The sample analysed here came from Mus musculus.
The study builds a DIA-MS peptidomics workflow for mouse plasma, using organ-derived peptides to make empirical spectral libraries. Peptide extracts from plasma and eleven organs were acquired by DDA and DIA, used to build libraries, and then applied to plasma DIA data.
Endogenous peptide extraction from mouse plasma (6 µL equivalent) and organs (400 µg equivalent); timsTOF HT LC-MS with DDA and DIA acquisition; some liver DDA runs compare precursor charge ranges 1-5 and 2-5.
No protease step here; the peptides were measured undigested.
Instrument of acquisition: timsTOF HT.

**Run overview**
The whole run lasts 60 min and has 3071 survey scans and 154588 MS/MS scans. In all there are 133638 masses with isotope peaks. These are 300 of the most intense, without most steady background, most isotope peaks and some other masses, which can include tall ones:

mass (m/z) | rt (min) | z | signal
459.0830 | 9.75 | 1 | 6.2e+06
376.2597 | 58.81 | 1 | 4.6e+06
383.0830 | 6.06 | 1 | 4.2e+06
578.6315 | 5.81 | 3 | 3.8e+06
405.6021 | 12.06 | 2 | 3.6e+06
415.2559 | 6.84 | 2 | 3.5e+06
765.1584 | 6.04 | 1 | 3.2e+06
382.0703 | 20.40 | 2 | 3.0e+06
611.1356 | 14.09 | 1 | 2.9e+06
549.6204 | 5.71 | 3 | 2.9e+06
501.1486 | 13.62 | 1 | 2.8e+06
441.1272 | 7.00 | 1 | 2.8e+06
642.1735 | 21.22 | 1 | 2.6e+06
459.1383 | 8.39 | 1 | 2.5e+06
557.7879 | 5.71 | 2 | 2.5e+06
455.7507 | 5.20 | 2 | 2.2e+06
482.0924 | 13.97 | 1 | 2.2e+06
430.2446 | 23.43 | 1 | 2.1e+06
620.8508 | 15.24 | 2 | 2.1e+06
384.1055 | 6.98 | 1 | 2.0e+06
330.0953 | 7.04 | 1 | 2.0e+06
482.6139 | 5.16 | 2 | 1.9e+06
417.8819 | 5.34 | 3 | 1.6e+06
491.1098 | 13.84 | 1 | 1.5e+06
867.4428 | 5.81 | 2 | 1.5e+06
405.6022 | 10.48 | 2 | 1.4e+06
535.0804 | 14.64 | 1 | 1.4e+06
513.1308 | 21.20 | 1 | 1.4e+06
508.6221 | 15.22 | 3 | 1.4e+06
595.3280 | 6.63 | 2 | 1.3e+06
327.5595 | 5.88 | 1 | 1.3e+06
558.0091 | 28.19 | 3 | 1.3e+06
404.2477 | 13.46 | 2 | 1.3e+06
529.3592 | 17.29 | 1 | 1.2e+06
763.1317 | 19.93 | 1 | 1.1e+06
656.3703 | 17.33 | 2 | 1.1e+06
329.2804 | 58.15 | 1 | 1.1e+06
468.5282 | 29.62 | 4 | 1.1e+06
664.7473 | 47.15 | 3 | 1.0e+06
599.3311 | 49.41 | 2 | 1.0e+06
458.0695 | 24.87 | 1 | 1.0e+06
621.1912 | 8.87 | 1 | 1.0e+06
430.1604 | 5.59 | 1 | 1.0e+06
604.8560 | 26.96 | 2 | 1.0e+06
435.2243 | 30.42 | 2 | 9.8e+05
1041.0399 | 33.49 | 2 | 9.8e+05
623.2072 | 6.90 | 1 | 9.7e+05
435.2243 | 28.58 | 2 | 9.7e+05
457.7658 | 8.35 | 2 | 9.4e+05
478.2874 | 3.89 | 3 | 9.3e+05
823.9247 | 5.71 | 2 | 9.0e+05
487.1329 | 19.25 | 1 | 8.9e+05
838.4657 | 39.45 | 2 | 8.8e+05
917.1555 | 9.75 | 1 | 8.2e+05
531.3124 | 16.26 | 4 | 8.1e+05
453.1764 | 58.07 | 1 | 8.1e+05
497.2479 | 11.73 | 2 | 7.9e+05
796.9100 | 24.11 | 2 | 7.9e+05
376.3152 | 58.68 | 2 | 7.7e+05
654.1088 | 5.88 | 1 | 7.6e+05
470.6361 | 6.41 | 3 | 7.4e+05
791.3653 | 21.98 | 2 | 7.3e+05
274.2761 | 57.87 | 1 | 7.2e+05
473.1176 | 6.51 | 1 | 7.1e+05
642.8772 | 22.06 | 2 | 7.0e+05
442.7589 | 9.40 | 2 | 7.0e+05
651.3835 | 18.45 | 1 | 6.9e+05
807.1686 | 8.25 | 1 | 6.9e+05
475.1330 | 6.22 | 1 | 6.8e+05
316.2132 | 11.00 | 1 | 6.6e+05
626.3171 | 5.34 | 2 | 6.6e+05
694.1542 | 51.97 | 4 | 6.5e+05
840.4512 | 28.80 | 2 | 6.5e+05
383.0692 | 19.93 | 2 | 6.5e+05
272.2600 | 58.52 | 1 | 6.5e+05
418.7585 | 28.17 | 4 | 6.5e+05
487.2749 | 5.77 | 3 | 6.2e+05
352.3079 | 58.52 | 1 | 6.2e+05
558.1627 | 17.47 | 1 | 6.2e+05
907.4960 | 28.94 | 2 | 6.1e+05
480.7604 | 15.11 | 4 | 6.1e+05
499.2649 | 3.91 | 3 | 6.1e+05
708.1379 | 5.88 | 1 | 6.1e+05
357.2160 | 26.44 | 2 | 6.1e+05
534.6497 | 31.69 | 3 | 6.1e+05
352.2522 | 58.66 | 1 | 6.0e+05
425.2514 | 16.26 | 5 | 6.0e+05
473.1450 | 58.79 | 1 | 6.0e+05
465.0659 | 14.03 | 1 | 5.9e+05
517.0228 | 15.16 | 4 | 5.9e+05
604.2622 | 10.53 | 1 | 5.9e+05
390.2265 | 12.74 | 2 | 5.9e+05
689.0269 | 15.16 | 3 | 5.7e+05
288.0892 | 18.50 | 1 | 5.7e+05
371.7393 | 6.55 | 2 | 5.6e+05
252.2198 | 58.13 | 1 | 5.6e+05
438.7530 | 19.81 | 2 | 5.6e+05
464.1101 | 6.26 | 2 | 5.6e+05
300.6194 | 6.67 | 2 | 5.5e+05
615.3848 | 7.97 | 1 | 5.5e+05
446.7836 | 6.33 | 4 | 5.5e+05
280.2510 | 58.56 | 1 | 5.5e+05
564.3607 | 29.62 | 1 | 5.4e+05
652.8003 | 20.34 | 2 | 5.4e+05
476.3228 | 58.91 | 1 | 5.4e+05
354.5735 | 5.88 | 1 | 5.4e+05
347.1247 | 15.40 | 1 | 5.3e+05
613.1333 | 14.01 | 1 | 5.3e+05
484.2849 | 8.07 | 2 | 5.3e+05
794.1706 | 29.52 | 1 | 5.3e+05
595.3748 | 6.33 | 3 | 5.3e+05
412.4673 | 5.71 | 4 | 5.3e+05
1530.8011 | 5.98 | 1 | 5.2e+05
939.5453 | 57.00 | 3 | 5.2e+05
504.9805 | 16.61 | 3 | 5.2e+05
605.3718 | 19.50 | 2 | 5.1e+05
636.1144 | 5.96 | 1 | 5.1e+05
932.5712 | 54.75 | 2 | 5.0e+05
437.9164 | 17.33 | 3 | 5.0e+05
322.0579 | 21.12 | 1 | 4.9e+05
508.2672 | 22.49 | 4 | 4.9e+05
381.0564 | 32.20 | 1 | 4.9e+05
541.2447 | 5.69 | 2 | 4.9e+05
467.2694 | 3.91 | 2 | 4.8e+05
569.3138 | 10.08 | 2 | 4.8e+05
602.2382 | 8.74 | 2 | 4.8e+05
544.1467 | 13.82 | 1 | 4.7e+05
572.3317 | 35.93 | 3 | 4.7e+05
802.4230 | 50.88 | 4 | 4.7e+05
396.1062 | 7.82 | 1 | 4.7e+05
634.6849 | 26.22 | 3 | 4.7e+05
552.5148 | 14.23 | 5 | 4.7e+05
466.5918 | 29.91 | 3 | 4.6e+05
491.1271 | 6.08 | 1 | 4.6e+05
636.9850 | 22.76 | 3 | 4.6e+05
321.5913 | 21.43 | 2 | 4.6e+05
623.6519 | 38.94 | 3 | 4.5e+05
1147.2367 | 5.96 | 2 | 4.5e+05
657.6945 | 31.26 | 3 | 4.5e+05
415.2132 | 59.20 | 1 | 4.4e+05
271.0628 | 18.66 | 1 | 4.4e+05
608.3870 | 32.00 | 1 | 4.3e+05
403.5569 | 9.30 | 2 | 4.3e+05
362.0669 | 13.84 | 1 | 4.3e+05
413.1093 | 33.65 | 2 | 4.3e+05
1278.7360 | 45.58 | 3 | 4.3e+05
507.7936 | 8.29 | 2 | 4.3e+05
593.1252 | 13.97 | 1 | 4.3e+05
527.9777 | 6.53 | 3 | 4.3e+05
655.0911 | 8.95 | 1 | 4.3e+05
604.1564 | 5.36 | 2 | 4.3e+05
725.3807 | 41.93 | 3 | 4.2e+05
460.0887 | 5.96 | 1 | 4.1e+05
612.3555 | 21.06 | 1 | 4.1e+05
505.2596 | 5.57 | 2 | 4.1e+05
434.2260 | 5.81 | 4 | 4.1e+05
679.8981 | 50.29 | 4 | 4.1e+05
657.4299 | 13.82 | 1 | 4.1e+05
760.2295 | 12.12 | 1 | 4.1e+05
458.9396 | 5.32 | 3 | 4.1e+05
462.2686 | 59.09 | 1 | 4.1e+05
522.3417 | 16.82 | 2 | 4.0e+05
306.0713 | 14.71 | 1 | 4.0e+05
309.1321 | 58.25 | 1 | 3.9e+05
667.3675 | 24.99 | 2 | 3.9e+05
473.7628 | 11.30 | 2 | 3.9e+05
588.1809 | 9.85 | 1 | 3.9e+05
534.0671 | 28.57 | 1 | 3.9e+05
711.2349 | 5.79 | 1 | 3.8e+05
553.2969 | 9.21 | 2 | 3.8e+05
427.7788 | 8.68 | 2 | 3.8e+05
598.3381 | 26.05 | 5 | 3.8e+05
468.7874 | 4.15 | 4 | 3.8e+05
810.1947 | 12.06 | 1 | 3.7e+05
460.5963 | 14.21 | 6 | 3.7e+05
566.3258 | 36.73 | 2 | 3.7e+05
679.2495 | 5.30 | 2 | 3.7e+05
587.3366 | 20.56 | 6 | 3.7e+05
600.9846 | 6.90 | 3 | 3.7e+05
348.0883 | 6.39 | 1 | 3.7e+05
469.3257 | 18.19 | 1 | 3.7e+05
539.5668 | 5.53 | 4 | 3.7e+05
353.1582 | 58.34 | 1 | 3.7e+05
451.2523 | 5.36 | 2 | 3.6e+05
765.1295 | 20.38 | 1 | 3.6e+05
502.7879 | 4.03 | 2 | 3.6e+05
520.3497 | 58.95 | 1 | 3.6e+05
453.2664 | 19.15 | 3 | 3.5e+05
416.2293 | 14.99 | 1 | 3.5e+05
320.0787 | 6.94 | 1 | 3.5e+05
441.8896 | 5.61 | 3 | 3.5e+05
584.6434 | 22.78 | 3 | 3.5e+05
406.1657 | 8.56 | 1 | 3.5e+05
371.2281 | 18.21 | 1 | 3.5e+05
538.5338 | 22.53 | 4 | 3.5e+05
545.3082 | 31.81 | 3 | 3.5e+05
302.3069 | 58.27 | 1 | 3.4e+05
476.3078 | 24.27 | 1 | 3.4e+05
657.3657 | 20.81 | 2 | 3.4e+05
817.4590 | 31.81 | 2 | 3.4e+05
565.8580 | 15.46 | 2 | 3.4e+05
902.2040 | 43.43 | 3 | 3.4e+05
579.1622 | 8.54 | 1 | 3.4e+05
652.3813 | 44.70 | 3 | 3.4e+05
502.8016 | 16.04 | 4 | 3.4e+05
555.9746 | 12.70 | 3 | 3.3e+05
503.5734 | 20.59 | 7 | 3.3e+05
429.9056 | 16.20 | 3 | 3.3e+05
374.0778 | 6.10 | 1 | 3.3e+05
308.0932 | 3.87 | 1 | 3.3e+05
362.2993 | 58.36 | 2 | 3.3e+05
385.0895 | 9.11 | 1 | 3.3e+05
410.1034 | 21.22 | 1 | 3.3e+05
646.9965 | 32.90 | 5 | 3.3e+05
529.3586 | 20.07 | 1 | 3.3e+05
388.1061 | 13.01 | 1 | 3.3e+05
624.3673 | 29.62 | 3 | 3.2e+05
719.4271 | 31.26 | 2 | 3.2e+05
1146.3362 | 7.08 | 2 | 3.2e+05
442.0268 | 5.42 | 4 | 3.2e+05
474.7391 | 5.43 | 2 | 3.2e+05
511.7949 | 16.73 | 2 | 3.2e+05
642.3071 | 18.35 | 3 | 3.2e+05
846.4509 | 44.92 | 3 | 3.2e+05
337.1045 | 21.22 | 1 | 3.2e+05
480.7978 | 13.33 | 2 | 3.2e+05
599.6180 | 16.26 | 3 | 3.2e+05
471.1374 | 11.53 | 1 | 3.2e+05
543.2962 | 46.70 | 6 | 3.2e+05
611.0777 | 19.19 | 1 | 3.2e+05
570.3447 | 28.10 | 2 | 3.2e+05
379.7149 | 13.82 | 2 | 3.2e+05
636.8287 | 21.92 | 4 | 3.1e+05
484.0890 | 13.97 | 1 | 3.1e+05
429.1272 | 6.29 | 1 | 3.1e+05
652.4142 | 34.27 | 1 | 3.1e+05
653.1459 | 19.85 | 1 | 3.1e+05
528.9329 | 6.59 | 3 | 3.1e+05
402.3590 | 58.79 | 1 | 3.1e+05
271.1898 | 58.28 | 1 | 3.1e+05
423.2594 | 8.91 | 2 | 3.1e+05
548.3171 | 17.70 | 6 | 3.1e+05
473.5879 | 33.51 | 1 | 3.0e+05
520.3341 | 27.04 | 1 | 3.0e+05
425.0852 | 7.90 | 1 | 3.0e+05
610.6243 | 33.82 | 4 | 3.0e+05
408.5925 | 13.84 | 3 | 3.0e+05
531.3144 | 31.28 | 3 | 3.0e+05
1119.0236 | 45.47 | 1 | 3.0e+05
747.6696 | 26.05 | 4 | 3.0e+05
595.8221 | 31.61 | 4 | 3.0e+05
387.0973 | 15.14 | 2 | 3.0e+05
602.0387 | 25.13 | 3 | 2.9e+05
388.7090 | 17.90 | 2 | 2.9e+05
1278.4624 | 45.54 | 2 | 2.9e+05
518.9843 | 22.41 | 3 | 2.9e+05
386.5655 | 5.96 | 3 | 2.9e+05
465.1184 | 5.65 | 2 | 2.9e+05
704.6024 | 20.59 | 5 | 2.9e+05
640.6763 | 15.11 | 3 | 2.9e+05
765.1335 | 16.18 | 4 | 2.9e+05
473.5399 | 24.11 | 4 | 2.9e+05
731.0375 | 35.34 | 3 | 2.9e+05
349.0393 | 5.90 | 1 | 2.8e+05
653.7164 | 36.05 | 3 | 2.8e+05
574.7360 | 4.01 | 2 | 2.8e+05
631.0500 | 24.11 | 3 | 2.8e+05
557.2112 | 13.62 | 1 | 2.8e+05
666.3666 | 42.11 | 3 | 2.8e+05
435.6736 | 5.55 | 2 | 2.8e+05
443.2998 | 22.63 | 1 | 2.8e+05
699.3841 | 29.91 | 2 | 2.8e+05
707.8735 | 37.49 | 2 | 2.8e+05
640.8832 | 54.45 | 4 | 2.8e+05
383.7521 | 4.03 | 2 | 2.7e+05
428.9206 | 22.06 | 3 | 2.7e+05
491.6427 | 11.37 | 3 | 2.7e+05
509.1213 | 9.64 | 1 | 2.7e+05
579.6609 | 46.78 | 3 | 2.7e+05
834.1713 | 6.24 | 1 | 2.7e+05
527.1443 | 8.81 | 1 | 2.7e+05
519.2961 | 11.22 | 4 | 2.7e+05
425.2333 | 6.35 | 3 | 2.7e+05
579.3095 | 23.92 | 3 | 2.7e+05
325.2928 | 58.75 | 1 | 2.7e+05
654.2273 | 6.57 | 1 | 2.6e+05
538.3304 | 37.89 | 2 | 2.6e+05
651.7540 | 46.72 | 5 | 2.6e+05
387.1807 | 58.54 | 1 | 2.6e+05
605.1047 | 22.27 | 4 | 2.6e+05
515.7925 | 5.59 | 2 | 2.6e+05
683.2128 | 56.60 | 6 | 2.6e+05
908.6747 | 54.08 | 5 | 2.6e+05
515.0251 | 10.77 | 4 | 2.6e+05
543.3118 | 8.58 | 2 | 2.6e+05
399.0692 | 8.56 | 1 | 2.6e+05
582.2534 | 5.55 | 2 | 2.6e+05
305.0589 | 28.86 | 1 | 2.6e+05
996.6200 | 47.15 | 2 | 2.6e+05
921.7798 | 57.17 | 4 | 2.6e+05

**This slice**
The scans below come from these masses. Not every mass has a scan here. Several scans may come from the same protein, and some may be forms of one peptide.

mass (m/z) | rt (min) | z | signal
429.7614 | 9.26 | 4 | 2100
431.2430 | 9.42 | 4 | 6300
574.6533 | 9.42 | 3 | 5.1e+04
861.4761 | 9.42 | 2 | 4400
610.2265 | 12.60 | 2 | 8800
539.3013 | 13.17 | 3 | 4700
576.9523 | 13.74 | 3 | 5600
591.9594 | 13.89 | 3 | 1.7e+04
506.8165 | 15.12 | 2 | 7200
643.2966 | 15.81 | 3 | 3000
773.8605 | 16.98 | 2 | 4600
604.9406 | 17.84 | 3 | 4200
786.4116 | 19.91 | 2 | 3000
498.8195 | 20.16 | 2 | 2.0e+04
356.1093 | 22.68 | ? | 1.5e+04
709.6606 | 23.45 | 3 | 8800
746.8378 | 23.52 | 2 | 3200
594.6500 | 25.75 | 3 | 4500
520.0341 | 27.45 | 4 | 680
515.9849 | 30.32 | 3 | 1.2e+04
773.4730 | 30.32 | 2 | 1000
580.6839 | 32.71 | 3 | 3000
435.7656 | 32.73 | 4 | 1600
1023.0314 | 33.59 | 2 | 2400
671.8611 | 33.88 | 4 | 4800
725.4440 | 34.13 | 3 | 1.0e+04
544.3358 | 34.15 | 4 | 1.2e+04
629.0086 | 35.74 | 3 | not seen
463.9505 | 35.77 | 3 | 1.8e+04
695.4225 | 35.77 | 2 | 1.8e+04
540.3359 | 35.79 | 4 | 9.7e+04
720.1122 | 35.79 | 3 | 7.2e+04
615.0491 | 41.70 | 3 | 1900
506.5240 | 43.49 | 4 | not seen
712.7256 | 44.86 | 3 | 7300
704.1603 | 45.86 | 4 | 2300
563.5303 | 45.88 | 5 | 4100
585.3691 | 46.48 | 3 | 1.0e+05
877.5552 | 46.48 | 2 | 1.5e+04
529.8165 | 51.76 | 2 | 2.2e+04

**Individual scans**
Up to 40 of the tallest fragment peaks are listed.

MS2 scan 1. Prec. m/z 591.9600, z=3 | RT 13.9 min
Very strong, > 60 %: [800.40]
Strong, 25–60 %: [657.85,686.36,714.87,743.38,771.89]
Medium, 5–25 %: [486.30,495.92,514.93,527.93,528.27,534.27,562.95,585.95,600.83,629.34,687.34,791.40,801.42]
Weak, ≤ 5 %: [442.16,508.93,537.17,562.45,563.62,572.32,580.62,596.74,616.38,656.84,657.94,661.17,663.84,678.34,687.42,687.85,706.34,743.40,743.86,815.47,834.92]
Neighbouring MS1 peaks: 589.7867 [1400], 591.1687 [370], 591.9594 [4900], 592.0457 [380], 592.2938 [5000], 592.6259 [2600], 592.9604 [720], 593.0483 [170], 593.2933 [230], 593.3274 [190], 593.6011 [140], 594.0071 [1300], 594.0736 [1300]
Candidate: SSGGGGGGGGGDRGAAGASRLL
P(correct): 99%
Protein: Glycine dehydrogenase (decarboxylating), mitochondrial (Gldc, Q91W43)
Peaks accounted for: y6 (616.38), y7 (687.42), y9 (815.47), y10++ (486.30), y12++ (572.32), y13++ (600.83), y14++ (629.34), y15++ (657.85), y16++ (686.36), y17++ (714.87), y18++ (743.38), y19++ (771.89), y19+++ (514.93), y20++ (800.40), y21+++ (562.95), y20-H2O++ (791.40), y21-H2O++ (834.92), b7-H2O (442.16), prec-H2O+++ (585.95)

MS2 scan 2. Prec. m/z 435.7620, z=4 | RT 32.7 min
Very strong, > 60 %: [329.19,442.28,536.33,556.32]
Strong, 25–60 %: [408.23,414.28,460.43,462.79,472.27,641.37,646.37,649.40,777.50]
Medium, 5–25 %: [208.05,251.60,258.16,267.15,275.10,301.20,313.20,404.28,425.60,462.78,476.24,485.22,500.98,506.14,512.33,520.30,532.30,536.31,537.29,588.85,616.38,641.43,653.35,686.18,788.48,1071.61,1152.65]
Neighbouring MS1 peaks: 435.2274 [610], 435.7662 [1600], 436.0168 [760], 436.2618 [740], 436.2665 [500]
Candidate: RTALNLFFKLKNFK
P(correct): 99%
Protein: Coatomer subunit alpha (Copa, Q8CIE6)
Peaks accounted for: y3 (408.23), y4 (536.33), y5 (649.40), y6 (777.50), y7++ (462.78), b2 (258.16), b3 (329.19), b4 (442.28), b5 (556.32), y10-NH3++ (641.37), a3 (301.20)

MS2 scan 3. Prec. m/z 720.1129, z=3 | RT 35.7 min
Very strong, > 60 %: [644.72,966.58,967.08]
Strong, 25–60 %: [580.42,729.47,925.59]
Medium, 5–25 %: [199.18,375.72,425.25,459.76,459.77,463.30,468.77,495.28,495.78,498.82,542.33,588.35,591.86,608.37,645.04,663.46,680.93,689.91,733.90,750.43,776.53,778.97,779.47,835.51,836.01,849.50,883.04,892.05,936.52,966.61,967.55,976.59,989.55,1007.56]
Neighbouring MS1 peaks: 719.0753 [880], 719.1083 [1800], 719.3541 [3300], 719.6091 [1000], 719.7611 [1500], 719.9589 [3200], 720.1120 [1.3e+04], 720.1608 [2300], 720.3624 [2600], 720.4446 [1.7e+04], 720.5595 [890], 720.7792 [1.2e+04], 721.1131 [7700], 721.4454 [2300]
Candidate: LIPAPRGTGIVSAPVPKKLLM
P(correct): 90%
Protein: Small ribosomal subunit protein uS5 (Rps2, P25444)
Peaks accounted for: y6 (729.47), y8 (925.59), y8++ (463.30), y9++ (498.82), y10++ (542.33), y11++ (591.86), y19++ (966.58), y19+++ (644.72), b10 (976.59), b18++ (892.05), b13-H2O++ (608.37), b18-H2O++ (883.04), int. PKKLL (580.42), int. PVPKKL (663.46), y19++ 13C (967.08)

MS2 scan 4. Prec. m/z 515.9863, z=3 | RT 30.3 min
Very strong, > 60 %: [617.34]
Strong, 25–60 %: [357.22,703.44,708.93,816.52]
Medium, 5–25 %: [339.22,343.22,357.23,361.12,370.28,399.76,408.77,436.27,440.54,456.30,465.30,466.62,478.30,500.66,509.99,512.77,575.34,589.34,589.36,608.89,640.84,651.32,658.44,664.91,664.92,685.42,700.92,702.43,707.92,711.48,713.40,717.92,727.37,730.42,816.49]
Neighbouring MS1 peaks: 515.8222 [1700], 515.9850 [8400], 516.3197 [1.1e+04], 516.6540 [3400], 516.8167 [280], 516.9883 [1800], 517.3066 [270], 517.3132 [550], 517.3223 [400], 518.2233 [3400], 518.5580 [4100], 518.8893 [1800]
Candidate: RVTPYILKKLDSI
P(correct): 99%
Protein: Mitochondrial import receptor subunit TOM5 homolog (Tomm5, B1AXP6)
Peaks accounted for: y5 (575.34), y6 (703.44), y7 (816.52), y7++ (408.77), y8++ (465.30), b3 (357.22), b5 (617.34), b6 (730.42), b12++ (707.92), y6-H2O (685.42), y6-H2O++ (343.22), y7-H2O++ (399.76), y8-H2O++ (456.30), b3-H2O (339.22), b4-H2O (436.27), b6-NH3 (713.40), a6 (702.43), int. LKK (370.28)

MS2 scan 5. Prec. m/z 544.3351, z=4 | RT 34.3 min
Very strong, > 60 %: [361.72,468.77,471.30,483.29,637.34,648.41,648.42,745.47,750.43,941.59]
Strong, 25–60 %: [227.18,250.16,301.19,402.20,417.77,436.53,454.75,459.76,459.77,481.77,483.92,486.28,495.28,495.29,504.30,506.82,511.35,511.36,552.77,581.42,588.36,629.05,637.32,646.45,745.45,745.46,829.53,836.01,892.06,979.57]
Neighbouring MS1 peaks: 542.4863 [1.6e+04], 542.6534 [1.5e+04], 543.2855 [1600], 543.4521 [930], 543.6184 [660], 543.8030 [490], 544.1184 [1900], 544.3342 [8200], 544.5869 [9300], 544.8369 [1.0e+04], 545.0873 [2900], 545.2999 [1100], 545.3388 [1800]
Relative to scan 3, the neutral mass is about 15.99 Da heavier. Shared peaks include that scan's b18++. Moved by the same mass, divided by the ion's charge: that scan's y6 to 745.47, y8 to 941.59, y8++ to 471.30, y9++ to 506.82.
Candidate: LIPAPRGTGIVSAPVPKKLLM(+15.99)
P(correct): 90%
Protein: Small ribosomal subunit protein uS5 (Rps2, P25444)
Peaks accounted for: y5 (648.41), y6 (745.47), y8 (941.59), y8++ (471.30), y9++ (506.82), b6 (648.42), b18++ (892.06)

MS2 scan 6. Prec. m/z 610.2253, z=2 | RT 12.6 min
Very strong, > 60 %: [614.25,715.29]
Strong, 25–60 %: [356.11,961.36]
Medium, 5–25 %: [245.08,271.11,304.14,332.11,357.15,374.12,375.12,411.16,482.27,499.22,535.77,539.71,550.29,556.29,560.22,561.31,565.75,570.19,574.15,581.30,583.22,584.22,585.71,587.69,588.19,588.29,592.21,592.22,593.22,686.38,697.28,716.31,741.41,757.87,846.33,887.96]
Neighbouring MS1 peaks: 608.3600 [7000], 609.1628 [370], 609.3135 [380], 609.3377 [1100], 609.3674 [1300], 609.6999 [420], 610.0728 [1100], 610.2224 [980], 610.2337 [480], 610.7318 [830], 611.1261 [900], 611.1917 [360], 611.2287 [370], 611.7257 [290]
Candidate: EEDMTDDLDH
P(correct): 99%
Protein: Glycine N-acyltransferase-like protein Keg1 (Keg1, Q9DCY0)
Peaks accounted for: y2 (271.11), y4 (499.22), y5 (614.25), y6 (715.29), y7 (846.33), y8 (961.36), b3 (374.12), y6-H2O (697.28), b3-H2O (356.11), b5-H2O (588.19), int. TDD (332.11)

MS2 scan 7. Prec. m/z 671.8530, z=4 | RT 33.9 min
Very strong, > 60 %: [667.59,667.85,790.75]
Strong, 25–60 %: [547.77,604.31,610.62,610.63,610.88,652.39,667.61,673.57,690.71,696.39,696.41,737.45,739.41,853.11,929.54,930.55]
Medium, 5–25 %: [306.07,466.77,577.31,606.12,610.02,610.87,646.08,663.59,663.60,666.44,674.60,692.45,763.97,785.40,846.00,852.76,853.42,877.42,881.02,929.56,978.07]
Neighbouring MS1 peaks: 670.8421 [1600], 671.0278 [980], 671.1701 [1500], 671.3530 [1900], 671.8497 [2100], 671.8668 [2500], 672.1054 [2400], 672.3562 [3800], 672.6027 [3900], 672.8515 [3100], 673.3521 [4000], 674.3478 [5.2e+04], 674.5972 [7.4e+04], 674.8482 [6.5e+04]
Candidate: KWWDNLNHLSPFVDHEKIHRL
P(correct): 90%
Protein: Isopentenyl-diphosphate Delta-isomerase 1 (Idi1, P58044)
Peaks accounted for: y5 (666.44), y7++ (466.77), y12++ (739.41), y19+++ (790.75), y20+++ (852.76), b8++ (547.77), b9++ (604.31), prec-NH3++++ (667.59), prec-NH3++++ 13C (667.85)

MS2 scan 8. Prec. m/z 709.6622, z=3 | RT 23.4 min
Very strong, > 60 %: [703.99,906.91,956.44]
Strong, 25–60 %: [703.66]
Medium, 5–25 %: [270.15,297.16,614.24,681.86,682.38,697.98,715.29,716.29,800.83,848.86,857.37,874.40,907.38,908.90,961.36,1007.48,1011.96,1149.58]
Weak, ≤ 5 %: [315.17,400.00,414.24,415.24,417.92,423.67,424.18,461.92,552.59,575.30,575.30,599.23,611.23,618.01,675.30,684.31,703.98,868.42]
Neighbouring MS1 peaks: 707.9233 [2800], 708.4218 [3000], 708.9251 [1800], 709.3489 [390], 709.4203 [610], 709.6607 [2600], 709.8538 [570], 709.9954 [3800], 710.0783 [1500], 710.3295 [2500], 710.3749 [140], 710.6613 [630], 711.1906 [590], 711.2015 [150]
Against scan 6, the neutral mass is about 907.53 Da heavier. Shared peaks include that scan's y5, y6 and y8.
Candidate: NTVVIRPQEEDMTDDLDH
P(correct): 90%
Protein: Glycine N-acyltransferase-like protein Keg1 (Keg1, Q9DCY0)
Peaks accounted for: y5 (614.24), y6 (715.29), y7++ (423.67), y8 (961.36), y13++ (800.83), y14++ (857.37), y15++ (906.91), y16++ (956.44), b4 (414.24), y14-NH3++ (848.86), b10-NH3++ (575.30), prec-H2O+++ (703.66), prec-NH3+++ (703.99), int. PQEED (599.23)

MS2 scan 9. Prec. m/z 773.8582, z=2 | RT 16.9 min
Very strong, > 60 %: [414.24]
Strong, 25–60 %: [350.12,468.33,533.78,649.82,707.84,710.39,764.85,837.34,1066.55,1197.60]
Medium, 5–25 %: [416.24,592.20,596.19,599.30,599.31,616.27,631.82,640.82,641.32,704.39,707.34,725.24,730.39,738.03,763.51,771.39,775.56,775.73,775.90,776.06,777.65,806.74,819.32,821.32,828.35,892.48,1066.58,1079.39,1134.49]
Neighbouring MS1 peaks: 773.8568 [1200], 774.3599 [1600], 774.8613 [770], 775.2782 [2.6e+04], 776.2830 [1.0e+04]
Candidate: VVIRPQEEDMTDD
P(correct): 99%
Protein: Glycine N-acyltransferase-like protein Keg1 (Keg1, Q9DCY0)
Peaks accounted for: y3 (350.12), y5 (596.19), y6 (725.24), y9 (1079.39), b4 (468.33), b9 (1066.55), b9++ (533.78), b10 (1197.60), b10++ (599.30), b11++ (649.82), b12++ (707.34), b11-H2O++ (640.82), b11-NH3++ (641.32), prec-H2O++ (764.85)

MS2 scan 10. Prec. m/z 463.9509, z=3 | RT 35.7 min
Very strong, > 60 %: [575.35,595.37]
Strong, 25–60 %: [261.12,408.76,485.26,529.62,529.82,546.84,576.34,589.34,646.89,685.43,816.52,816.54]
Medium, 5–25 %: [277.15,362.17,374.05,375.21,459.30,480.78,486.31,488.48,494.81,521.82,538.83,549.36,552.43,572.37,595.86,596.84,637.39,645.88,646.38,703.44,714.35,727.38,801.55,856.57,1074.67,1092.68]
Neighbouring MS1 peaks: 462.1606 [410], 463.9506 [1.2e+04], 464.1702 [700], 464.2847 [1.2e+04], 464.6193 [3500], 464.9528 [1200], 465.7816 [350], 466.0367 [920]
Relative to scan 4, this peptide measures about 156.11 Da lighter. The peaks in common include that scan's y5, y6, y7 and y7++.
Candidate: VTPYILKKLDSI
P(correct): 99%
Protein: Mitochondrial import receptor subunit TOM5 homolog (Tomm5, B1AXP6)
Peaks accounted for: y5 (575.35), y6 (703.44), y7 (816.52), y7++ (408.76), y9 (1092.68), y9++ (546.84), y10++ (595.37), y11++ (645.88), y6-H2O (685.43), y9-H2O (1074.67), y11++ 13C (646.38)

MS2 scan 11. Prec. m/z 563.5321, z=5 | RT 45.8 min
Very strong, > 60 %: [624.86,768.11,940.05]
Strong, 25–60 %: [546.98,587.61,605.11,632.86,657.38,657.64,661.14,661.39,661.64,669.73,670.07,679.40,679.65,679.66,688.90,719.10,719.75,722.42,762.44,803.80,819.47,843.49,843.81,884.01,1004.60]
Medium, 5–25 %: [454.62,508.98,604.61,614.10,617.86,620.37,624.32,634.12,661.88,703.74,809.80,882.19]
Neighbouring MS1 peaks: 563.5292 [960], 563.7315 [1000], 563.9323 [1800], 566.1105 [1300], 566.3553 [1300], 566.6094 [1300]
Candidate: TALNLFFKLKNFKTAATFARRLLE
P(correct): 90%
Protein: Coatomer subunit alpha (Copa, Q8CIE6)
Peaks accounted for: y11++ (624.86), y12++ (688.90), y13++ (762.44), y14++ (819.47), y16++ (940.05), y17+++ (669.73), y21+++ (843.49), y17+++ 13C (670.07)

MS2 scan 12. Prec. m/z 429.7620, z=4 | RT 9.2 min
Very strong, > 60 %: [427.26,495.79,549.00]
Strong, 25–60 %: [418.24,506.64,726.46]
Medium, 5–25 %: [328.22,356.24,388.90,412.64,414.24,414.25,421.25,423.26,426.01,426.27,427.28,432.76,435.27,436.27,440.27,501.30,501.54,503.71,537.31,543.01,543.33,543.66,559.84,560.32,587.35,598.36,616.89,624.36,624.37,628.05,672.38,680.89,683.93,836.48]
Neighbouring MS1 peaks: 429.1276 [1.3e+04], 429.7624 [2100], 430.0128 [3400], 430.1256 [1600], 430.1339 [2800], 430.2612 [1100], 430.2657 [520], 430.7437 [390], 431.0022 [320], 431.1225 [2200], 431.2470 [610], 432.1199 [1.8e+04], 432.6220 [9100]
Candidate: AKRLEKHYRVLFR
P(correct): 99%
Protein: Glycine dehydrogenase (decarboxylating), mitochondrial (Gldc, Q91W43)
Peaks accounted for: y3 (435.27), y6++ (427.26), y7++ (495.79), y8++ (559.84), y9++ (624.36), y10++ (680.89), y12+++ (549.00), b3 (356.24), b5 (598.36), b6 (726.46), y6-NH3 (836.48), y10-NH3++ (672.38), b7-H2O++ (423.26)

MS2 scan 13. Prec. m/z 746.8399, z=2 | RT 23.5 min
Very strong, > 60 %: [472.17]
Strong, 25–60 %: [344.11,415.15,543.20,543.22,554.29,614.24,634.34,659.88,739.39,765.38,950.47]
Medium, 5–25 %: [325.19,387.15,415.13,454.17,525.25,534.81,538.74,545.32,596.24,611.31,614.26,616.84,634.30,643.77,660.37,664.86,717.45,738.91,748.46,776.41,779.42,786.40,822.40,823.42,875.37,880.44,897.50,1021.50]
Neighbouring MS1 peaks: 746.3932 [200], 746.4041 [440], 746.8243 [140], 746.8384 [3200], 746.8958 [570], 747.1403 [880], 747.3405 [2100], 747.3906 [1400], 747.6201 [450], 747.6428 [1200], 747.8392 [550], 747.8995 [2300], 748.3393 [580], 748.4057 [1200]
Candidate: (+42.01)-ADDAGAAGGPGGPGGPGLG
P(correct): 99%
Protein: Small ribosomal subunit protein uS5 (Rps2, P25444)
Peaks accounted for: y7 (554.29), y8 (611.31), y10 (765.38), y11 (822.40), y13 (950.47), y14 (1021.50), b3 (344.11), b4 (415.15), b5 (472.17), b6 (543.20), b7 (614.24), a4 (387.15)

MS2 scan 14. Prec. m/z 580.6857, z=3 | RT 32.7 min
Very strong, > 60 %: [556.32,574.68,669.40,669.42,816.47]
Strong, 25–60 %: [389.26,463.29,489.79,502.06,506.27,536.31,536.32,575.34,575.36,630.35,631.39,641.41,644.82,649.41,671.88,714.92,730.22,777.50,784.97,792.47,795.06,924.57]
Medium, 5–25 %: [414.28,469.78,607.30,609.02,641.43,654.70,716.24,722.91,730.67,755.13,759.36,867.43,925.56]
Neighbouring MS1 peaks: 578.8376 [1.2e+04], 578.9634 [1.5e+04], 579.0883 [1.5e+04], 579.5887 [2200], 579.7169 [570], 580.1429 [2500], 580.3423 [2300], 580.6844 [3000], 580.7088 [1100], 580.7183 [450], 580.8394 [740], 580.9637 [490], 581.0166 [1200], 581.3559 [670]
Same neutral mass as scan 2, at another charge and at about the same time. The peaks in common include scan 2's b5, y4, y5 and y6.
Candidate: RTALNLFFKLKNFK
P(correct): 99%
Protein: Coatomer subunit alpha (Copa, Q8CIE6)
Peaks accounted for: y4 (536.31), y5 (649.41), y6 (777.50), y6++ (389.26), y7 (924.57), y8++ (536.32), y13++ (792.47), b5 (556.32), b6 (669.40), b7 (816.47), b12-H2O++ (714.92), prec-H2O+++ (574.68)

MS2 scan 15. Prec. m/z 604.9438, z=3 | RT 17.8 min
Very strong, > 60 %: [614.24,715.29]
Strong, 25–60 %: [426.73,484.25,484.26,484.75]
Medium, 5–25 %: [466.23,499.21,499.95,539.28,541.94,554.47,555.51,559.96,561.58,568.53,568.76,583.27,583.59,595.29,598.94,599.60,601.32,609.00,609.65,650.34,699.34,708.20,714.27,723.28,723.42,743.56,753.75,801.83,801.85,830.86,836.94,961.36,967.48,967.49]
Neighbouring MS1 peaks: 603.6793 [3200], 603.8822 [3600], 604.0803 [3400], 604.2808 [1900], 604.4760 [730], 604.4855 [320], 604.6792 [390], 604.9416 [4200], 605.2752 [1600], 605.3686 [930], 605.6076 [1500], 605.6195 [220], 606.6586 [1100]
Against scan 8, this peptide measures about 314.16 Da lighter. The peaks in common include scan 8's y5, y6 and y8.
Candidate: VIRPQEEDMTDDLDH
P(correct): 90%
Protein: Glycine N-acyltransferase-like protein Keg1 (Keg1, Q9DCY0)
Peaks accounted for: y5 (614.24), y6 (715.29), y8 (961.36), b6 (723.42), b7++ (426.73), b8 (967.48), b8++ (484.25), y12-NH3++ (714.27), prec-H2O+++ (598.94)

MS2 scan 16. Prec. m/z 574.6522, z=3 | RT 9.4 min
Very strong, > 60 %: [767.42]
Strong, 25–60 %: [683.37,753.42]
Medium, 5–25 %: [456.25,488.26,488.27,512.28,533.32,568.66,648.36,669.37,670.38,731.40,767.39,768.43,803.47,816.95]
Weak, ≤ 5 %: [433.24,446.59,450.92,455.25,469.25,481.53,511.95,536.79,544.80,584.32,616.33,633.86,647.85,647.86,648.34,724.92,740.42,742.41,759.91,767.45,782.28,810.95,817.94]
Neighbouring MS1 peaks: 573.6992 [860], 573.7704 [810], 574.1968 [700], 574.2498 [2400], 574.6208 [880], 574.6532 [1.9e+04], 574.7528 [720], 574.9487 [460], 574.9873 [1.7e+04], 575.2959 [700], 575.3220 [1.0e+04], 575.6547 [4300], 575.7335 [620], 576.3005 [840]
Candidate: THTRVSVQRTQAPAVA
P(correct): 90%
Protein: Small ribosomal subunit protein uS5 (Rps2, P25444)
Peaks accounted for: y14++ (742.41), y15++ (810.95), b8++ (455.25), b11++ (647.85), b12++ (683.37), b14++ (767.42), b15++ (816.95), y10-NH3++ (512.28)

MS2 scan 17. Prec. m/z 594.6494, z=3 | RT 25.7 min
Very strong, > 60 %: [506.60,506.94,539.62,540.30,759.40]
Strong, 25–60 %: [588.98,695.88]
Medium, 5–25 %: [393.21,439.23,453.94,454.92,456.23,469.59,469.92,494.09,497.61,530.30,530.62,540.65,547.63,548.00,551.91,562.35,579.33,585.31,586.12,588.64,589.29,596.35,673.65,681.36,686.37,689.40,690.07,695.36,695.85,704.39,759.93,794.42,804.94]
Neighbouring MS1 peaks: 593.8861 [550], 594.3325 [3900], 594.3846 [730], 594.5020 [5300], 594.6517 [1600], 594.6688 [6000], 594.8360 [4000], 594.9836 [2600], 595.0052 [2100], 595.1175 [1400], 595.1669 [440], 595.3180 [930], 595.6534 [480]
Candidate: SSFKRTSPFLTHQVF
P(correct): 60%
Protein: Glycine dehydrogenase (decarboxylating), mitochondrial (Gldc, Q91W43), if the peptide is right
Peaks accounted for: y3 (393.21), b7 (794.42), b12++ (695.36), b13++ (759.40), b12-H2O++ (686.37), prec-H2O+++ (588.64), prec-NH3+++ (588.98)

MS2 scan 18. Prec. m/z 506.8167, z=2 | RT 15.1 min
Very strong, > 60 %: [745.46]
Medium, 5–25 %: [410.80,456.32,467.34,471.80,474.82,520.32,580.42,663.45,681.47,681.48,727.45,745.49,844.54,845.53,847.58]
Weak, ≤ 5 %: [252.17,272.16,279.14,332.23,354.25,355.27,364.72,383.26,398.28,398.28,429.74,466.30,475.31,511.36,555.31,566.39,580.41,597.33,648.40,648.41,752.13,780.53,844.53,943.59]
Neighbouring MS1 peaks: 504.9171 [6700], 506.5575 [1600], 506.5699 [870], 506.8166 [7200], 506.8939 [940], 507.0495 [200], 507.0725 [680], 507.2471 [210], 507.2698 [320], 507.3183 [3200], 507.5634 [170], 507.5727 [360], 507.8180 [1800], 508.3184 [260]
Candidate: APVPKKLLM(+15.99)
P(correct): 99%
Protein: Small ribosomal subunit protein uS5 (Rps2, P25444)
Peaks accounted for: y2 (279.14), y4 (520.32), y5 (648.41), y6 (745.46), y7 (844.53), b8 (847.58), y4-CH4SO (456.32), y6-CH4SO (681.47), y6-NH3++ (364.72), y7-CH4SO (780.53), prec-CH4SO++ (474.82), int. PKK (354.25), int. KLL (355.27), int. PVPKKL (663.45)

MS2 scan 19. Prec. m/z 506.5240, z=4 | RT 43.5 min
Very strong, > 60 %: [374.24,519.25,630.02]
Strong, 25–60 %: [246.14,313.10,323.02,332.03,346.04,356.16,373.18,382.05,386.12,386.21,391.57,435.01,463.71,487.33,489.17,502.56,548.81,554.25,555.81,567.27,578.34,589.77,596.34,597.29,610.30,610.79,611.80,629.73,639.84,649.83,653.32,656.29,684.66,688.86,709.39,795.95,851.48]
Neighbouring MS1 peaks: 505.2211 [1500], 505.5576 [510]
Candidate: SERMKNQYLSWLIKNL
P(correct): 90%
Protein: Arylacetamide deacetylase (Aadac, Q99PG0)
Peaks accounted for: y2 (246.14), y3 (374.24), y4 (487.33), b3 (373.18), b8++ (519.25), b3-NH3 (356.16), b9-NH3++ (567.27), b10-H2O++ (610.30), b10-NH3++ (610.79)

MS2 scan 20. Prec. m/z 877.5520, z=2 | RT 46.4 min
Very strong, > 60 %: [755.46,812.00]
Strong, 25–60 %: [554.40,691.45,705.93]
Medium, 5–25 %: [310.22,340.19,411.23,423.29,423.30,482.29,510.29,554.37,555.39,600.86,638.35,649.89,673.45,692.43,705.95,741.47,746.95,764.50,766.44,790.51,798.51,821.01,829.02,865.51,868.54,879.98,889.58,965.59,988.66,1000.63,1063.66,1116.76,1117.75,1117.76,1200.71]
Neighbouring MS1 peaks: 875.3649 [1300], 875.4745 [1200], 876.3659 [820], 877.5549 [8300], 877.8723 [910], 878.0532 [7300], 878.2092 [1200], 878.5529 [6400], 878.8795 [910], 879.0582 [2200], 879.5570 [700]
Candidate: PELAVQKVVVHPLVLL
P(correct): 99%
Protein: 26S proteasome non-ATPase regulatory subunit 7 (Psmd7, P26516)
Peaks accounted for: y5 (554.40), y6 (691.45), y7 (790.51), y8 (889.58), y9 (988.66), y10 (1116.76), y14++ (764.50), y15++ (829.02), b3 (340.19), b4 (411.23), b5 (510.29), b6 (638.35), b7 (766.44), b8 (865.51), b10 (1063.66), b11 (1200.71), b11++ (600.86), b13++ (705.93), b14++ (755.46), b15++ (812.00), b14-NH3++ (746.95), a5 (482.29), prec-H2O++ (868.54), int. PLV (310.22), int. PLVL (423.30), y10 13C (1117.76)

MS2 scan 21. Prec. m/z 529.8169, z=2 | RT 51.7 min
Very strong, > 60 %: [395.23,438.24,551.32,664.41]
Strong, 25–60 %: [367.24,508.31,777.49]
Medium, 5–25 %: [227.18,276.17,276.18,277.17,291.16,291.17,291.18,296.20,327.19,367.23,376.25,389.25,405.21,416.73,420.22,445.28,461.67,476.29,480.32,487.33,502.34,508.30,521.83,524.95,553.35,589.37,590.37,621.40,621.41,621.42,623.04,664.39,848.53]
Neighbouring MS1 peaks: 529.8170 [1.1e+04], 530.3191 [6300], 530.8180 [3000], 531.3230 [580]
Candidate: (-17.03)-QVAILLFKSG
P(correct): 99%
Protein: Dynein light chain 1, cytoplasmic (Dynll1, P63168) (or a close relative)
Peaks accounted for: y3 (291.16), y4 (438.24), y5 (551.32), y6 (664.41), y7 (777.49), y7++ (389.25), y8 (848.53), b4 (395.23), b5 (508.31), b6 (621.40), y4-H2O (420.22), a4 (367.24), a5 (480.32), int. IL (227.18), int. FK (276.17), int. LFKS (476.29), int. ILLF (487.33)

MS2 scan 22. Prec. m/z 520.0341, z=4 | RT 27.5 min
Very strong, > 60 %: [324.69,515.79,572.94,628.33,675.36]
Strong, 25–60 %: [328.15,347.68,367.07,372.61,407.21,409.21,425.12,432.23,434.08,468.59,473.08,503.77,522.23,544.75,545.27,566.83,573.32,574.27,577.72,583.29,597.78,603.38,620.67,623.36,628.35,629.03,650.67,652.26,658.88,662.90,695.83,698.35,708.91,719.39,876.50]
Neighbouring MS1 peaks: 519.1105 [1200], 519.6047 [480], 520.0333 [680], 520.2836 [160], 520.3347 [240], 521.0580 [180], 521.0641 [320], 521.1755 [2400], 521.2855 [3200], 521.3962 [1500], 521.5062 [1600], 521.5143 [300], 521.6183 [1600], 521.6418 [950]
Candidate: GARGYVAHEFILDTRPFK
P(correct): 60%
Protein: Glycine dehydrogenase (decarboxylating), mitochondrial (Gldc, Q91W43), if the peptide is right
Peaks accounted for: y5++ (324.69), y7 (876.50), b7 (675.36)

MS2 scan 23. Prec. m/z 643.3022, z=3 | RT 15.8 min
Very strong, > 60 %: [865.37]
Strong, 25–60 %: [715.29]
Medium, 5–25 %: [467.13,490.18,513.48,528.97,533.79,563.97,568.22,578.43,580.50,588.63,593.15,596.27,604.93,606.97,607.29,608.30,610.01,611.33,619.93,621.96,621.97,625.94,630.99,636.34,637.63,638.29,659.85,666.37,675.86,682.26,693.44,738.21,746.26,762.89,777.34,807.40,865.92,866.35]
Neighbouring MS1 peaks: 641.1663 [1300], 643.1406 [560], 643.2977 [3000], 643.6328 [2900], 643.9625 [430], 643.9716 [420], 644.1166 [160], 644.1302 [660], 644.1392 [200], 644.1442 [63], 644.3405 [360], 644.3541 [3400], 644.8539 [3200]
Candidate: VVIRPQEEDM(+15.99)TDDLDH
P(correct): 90%
Protein: Glycine N-acyltransferase-like protein Keg1 (Keg1, Q9DCY0)
Peaks accounted for: y6 (715.29), y11++ (682.26), y14++ (865.37), b6 (693.44), b9++ (533.79), b10++ (607.29), prec-CH4SO+++ (621.97), prec-NH3+++ (637.63)

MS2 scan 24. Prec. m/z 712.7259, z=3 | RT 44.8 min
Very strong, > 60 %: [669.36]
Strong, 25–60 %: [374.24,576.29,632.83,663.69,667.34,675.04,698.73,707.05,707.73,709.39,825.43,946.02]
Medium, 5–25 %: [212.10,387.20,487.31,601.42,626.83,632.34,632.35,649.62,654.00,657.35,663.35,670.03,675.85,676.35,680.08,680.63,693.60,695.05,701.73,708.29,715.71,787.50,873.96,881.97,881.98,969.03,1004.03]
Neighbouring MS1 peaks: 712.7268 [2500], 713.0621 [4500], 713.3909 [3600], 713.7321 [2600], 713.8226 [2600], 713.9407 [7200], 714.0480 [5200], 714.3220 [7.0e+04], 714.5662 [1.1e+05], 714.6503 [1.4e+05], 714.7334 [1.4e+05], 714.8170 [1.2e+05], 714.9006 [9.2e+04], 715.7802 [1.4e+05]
Candidate: LSERMKNQYLSWLIKNL
P(correct): 90%
Protein: Arylacetamide deacetylase (Aadac, Q99PG0)
Peaks accounted for: y3 (374.24), b10++ (632.34), b11++ (675.85), b13++ (825.43), b14++ (881.97), b15++ (946.02), b11-NH3++ (667.34), prec-NH3+++ (707.05), int. LSW (387.20), b11++ 13C (676.35)

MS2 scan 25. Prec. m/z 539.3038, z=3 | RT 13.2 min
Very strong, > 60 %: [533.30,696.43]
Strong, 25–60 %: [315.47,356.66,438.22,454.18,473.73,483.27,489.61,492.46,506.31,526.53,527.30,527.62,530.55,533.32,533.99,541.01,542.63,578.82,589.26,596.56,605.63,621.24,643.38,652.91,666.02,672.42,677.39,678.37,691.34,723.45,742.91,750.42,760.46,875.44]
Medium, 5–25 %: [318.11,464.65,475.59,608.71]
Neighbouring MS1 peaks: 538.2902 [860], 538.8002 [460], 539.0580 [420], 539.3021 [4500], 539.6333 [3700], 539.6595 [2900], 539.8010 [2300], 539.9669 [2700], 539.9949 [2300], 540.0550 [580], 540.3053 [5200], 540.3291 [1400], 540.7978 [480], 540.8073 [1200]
Candidate: QTAKKLAPSLMDAKN
P(correct): 90%
Protein: Glycine N-acyltransferase-like protein Keg1 (Keg1, Q9DCY0)
Peaks accounted for: y6 (691.34), y8 (875.44), y8++ (438.22), y9++ (473.73), b13++ (678.37), b7-H2O (723.45), prec-H2O+++ (533.30), int. MDA (318.11)

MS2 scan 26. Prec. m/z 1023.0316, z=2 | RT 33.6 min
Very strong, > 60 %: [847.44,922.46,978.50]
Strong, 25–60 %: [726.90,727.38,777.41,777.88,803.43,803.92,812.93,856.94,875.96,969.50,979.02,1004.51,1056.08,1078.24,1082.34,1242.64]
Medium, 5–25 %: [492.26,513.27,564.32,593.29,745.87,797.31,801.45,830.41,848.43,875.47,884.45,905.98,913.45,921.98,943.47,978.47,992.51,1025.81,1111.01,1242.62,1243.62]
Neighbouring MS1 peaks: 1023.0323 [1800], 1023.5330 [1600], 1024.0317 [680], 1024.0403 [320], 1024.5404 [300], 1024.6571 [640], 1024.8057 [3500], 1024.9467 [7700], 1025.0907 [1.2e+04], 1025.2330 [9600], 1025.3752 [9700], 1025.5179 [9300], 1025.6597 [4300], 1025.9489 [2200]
Candidate: APQPAVHVQGQEPLTASMLA
P(correct): 90%
Protein: Polyadenylate-binding protein (Pabpc4, Q6PHQ9)
Peaks accounted for: y6 (593.29), y8 (803.43), b6 (564.32), b12 (1242.62), b15++ (777.41), b16++ (812.93), b19++ (978.50), b16-H2O++ (803.92), b17-H2O++ (847.44), b18-NH3++ (913.45), b19-H2O++ (969.50), b12 13C (1243.62)

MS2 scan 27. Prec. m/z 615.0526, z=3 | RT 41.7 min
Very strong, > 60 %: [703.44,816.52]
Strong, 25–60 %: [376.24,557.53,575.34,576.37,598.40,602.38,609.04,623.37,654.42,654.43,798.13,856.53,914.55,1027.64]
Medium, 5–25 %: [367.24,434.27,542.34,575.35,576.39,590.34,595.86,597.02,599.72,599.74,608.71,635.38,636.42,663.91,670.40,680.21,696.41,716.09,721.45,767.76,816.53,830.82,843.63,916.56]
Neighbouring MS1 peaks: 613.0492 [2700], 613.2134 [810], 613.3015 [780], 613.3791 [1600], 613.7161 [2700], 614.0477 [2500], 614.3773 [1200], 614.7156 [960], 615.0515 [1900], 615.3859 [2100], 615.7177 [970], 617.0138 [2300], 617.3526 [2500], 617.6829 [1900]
Relative to scan 4, this peptide measures about 297.20 Da heavier. Shared peaks include scan 4's y5, y6 and y7. Shifted by that mass, divided by the ion's charge: scan 4's b3 to 654.43 (b6 here), b5 to 914.55 (b8 here), b12++ to 856.53 (b15++ here).
Candidate: ALLRVTPYILKKLDSI
P(correct): 90%
Protein: Mitochondrial import receptor subunit TOM5 homolog (Tomm5, B1AXP6)
Peaks accounted for: y5 (575.34), y6 (703.44), y7 (816.52), b6 (654.43), b7++ (376.24), b8 (914.55), b9 (1027.64), b15++ (856.53), b6-H2O (636.42), b7-H2O++ (367.24), prec-H2O+++ (609.04)

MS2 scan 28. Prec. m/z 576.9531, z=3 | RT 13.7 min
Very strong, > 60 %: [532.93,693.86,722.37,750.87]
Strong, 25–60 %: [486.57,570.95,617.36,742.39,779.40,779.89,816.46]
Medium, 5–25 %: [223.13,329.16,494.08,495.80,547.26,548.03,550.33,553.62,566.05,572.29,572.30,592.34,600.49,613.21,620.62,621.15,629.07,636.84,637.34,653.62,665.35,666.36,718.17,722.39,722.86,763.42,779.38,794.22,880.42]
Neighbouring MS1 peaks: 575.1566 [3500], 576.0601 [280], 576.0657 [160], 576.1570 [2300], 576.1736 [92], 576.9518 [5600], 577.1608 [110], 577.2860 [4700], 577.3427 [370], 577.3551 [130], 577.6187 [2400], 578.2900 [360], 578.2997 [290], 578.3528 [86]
Candidate: GGGGGGGGGDRGAAGASRLLE
P(correct): 90%
Protein: Glycine dehydrogenase (decarboxylating), mitochondrial (Gldc, Q91W43)
Peaks accounted for: y5 (617.36), y8 (816.46), y13++ (636.84), y14++ (665.35), y15++ (693.86), y16++ (722.37), y17++ (750.87), y18++ (779.38), prec-H2O+++ (570.95), int. GDR (329.16), y18++ 13C (779.89)

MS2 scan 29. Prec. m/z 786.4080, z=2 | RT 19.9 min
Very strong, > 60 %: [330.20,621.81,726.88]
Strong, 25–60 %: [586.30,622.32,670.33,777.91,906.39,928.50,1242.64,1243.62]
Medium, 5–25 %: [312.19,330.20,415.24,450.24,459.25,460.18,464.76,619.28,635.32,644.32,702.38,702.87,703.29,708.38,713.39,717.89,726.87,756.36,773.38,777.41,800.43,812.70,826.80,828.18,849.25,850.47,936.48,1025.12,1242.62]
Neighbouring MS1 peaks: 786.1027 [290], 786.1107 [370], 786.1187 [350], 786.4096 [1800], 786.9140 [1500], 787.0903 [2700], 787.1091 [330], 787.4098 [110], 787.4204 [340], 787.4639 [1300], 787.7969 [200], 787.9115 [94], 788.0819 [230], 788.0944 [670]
Candidate: APQPAVHVQGQEPLT
P(correct): 90%
Protein: Polyadenylate-binding protein (Pabpc4, Q6PHQ9)
Peaks accounted for: y3 (330.20), y4 (459.25), y6 (644.32), y13++ (702.38), b8 (800.43), b9 (928.50), b9++ (464.76), b12 (1242.62), b12++ (621.81), b13++ (670.33), b14++ (726.88), y3-H2O (312.19), b14-H2O++ (717.89), prec-H2O++ (777.41), prec-NH3++ (777.91)

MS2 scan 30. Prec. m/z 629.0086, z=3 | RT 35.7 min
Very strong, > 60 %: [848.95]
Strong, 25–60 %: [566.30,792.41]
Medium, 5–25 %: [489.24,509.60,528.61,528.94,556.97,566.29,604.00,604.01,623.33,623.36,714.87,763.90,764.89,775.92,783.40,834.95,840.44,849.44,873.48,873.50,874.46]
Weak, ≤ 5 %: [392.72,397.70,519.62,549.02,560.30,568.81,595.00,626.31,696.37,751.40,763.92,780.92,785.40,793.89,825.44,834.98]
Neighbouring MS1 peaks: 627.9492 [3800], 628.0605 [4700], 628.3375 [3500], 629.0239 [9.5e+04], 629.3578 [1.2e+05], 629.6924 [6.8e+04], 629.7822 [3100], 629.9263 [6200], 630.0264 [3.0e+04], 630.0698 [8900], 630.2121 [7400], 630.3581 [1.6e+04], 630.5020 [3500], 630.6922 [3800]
Candidate: HVDKANFTVQRMVGLLG
P(correct): 90%
Protein: Glycine N-acyltransferase-like protein Keg1 (Keg1, Q9DCY0)
Peaks accounted for: y8 (873.50), b13++ (763.90), b14++ (792.41), b15++ (848.95), b7-H2O++ (397.70), b14-H2O++ (783.40), b15-NH3++ (840.44), prec-NH3+++ (623.33)

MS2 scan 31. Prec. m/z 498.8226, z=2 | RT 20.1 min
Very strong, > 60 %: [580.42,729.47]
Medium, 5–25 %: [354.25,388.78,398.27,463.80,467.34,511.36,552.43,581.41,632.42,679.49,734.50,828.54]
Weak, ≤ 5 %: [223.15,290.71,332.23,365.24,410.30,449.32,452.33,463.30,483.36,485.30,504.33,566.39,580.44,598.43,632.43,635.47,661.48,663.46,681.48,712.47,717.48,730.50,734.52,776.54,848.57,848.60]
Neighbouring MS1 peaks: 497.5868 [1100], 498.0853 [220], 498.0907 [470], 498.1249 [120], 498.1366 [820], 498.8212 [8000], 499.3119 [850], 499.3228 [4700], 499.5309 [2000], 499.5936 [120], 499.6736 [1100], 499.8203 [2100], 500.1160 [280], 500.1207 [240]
Relative to scan 18, this peptide measures about 15.99 Da lighter. Shifted by that mass: scan 18's y4 to 504.33, y5 to 632.42, y6 to 729.47, y7 to 828.54.
Candidate: APVPKKLLM
P(correct): 99%
Protein: Small ribosomal subunit protein uS5 (Rps2, P25444)
Peaks accounted for: y4 (504.33), y5 (632.42), y6 (729.47), y6++ (365.24), y7 (828.54), y8++ (463.30), b7 (734.50), b7-NH3 (717.48), int. PKK (354.25), int. PKKL (467.34), int. KKLL (483.36), int. PKKLL (580.42)

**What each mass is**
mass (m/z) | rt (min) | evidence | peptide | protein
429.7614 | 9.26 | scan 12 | AKRLEKHYRVLFR | Gldc
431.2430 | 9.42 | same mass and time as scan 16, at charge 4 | THTRVSVQRTQAPAVA | Rps2
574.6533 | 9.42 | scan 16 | THTRVSVQRTQAPAVA | Rps2
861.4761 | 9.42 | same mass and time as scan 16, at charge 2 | THTRVSVQRTQAPAVA | Rps2
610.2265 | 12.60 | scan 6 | EEDMTDDLDH | Keg1
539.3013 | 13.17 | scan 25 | QTAKKLAPSLMDAKN | Keg1
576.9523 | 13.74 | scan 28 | GGGGGGGGGDRGAAGASRLLE | Gldc
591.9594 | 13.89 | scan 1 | SSGGGGGGGGGDRGAAGASRLL | Gldc
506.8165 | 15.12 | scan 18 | APVPKKLLM(+15.99) | Rps2
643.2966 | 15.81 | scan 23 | VVIRPQEEDM(+15.99)TDDLDH | Keg1
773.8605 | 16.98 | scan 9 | VVIRPQEEDMTDD | Keg1
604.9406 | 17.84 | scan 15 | VIRPQEEDMTDDLDH | Keg1
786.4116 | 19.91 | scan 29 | APQPAVHVQGQEPLT | Pabpc4
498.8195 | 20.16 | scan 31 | APVPKKLLM | Rps2
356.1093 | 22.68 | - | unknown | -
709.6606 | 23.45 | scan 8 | NTVVIRPQEEDMTDDLDH | Keg1
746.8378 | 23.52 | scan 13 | (+42.01)-ADDAGAAGGPGGPGGPGLG | Rps2
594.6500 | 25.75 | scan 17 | SSFKRTSPFLTHQVF (uncertain) | Gldc, if the peptide is right
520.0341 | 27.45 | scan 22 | GARGYVAHEFILDTRPFK (uncertain) | Gldc, if the peptide is right
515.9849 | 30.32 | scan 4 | RVTPYILKKLDSI | Tomm5
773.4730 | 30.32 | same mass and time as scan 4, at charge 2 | RVTPYILKKLDSI | Tomm5
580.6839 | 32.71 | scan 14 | RTALNLFFKLKNFK | Copa
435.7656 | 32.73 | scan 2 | RTALNLFFKLKNFK | Copa
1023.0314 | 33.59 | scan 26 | APQPAVHVQGQEPLTASMLA | Pabpc4
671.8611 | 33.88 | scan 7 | KWWDNLNHLSPFVDHEKIHRL | Idi1
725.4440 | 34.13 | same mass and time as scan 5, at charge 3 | LIPAPRGTGIVSAPVPKKLLM(+15.99) | Rps2
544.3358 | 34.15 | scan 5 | LIPAPRGTGIVSAPVPKKLLM(+15.99) | Rps2
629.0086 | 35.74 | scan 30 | HVDKANFTVQRMVGLLG | Keg1
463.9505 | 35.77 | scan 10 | VTPYILKKLDSI | Tomm5
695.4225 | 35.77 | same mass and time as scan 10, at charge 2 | VTPYILKKLDSI | Tomm5
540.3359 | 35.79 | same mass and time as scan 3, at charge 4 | LIPAPRGTGIVSAPVPKKLLM | Rps2
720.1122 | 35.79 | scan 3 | LIPAPRGTGIVSAPVPKKLLM | Rps2
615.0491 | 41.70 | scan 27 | ALLRVTPYILKKLDSI | Tomm5
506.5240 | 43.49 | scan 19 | SERMKNQYLSWLIKNL | Aadac
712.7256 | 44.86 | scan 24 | LSERMKNQYLSWLIKNL | Aadac
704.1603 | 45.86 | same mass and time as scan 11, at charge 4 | TALNLFFKLKNFKTAATFARRLLE | Copa
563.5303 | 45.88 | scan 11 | TALNLFFKLKNFKTAATFARRLLE | Copa
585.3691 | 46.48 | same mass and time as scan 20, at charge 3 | PELAVQKVVVHPLVLL | Psmd7
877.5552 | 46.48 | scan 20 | PELAVQKVVVHPLVLL | Psmd7
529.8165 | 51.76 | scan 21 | (-17.03)-QVAILLFKSG | Dynll1 (or a close relative)

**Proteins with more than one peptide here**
- Scans 1, 12 and 28: 3 peptides of Glycine dehydrogenase (decarboxylating), mitochondrial (Gldc, Q91W43). These scans cover residues 37-59 and 846-858 of its 1025 residues. Scans 17 and 22 may belong here too.
- Scans 2, 11 and 14: 2 peptides of Coatomer subunit alpha (Copa, Q8CIE6). These scans cover residues 1106-1130 of its 1224 residues.
- Scans 3, 5, 13, 16, 18 and 31: 4 peptides of Small ribosomal subunit protein uS5 (Rps2, P25444). These scans cover residues 2-20, 195-215 and 276-291 of its 293 residues.
- Scans 4, 10 and 27: 3 peptides of Mitochondrial import receptor subunit TOM5 homolog (Tomm5, B1AXP6). These scans cover residues 36-51 of its 51 residues.
- Scans 6, 8, 9, 15, 23, 25 and 30: 7 peptides of Glycine N-acyltransferase-like protein Keg1 (Keg1, Q9DCY0). These scans cover residues 53-70, 137-151 and 263-279 of its 295 residues.
- Scans 19 and 24: 2 peptides of Arylacetamide deacetylase (Aadac, Q99PG0). These scans cover residues 382-398 of its 398 residues.
- Scans 26 and 29: 2 peptides of Polyadenylate-binding protein (Pabpc4, Q6PHQ9). These scans cover residues 557-576 of its 660 residues.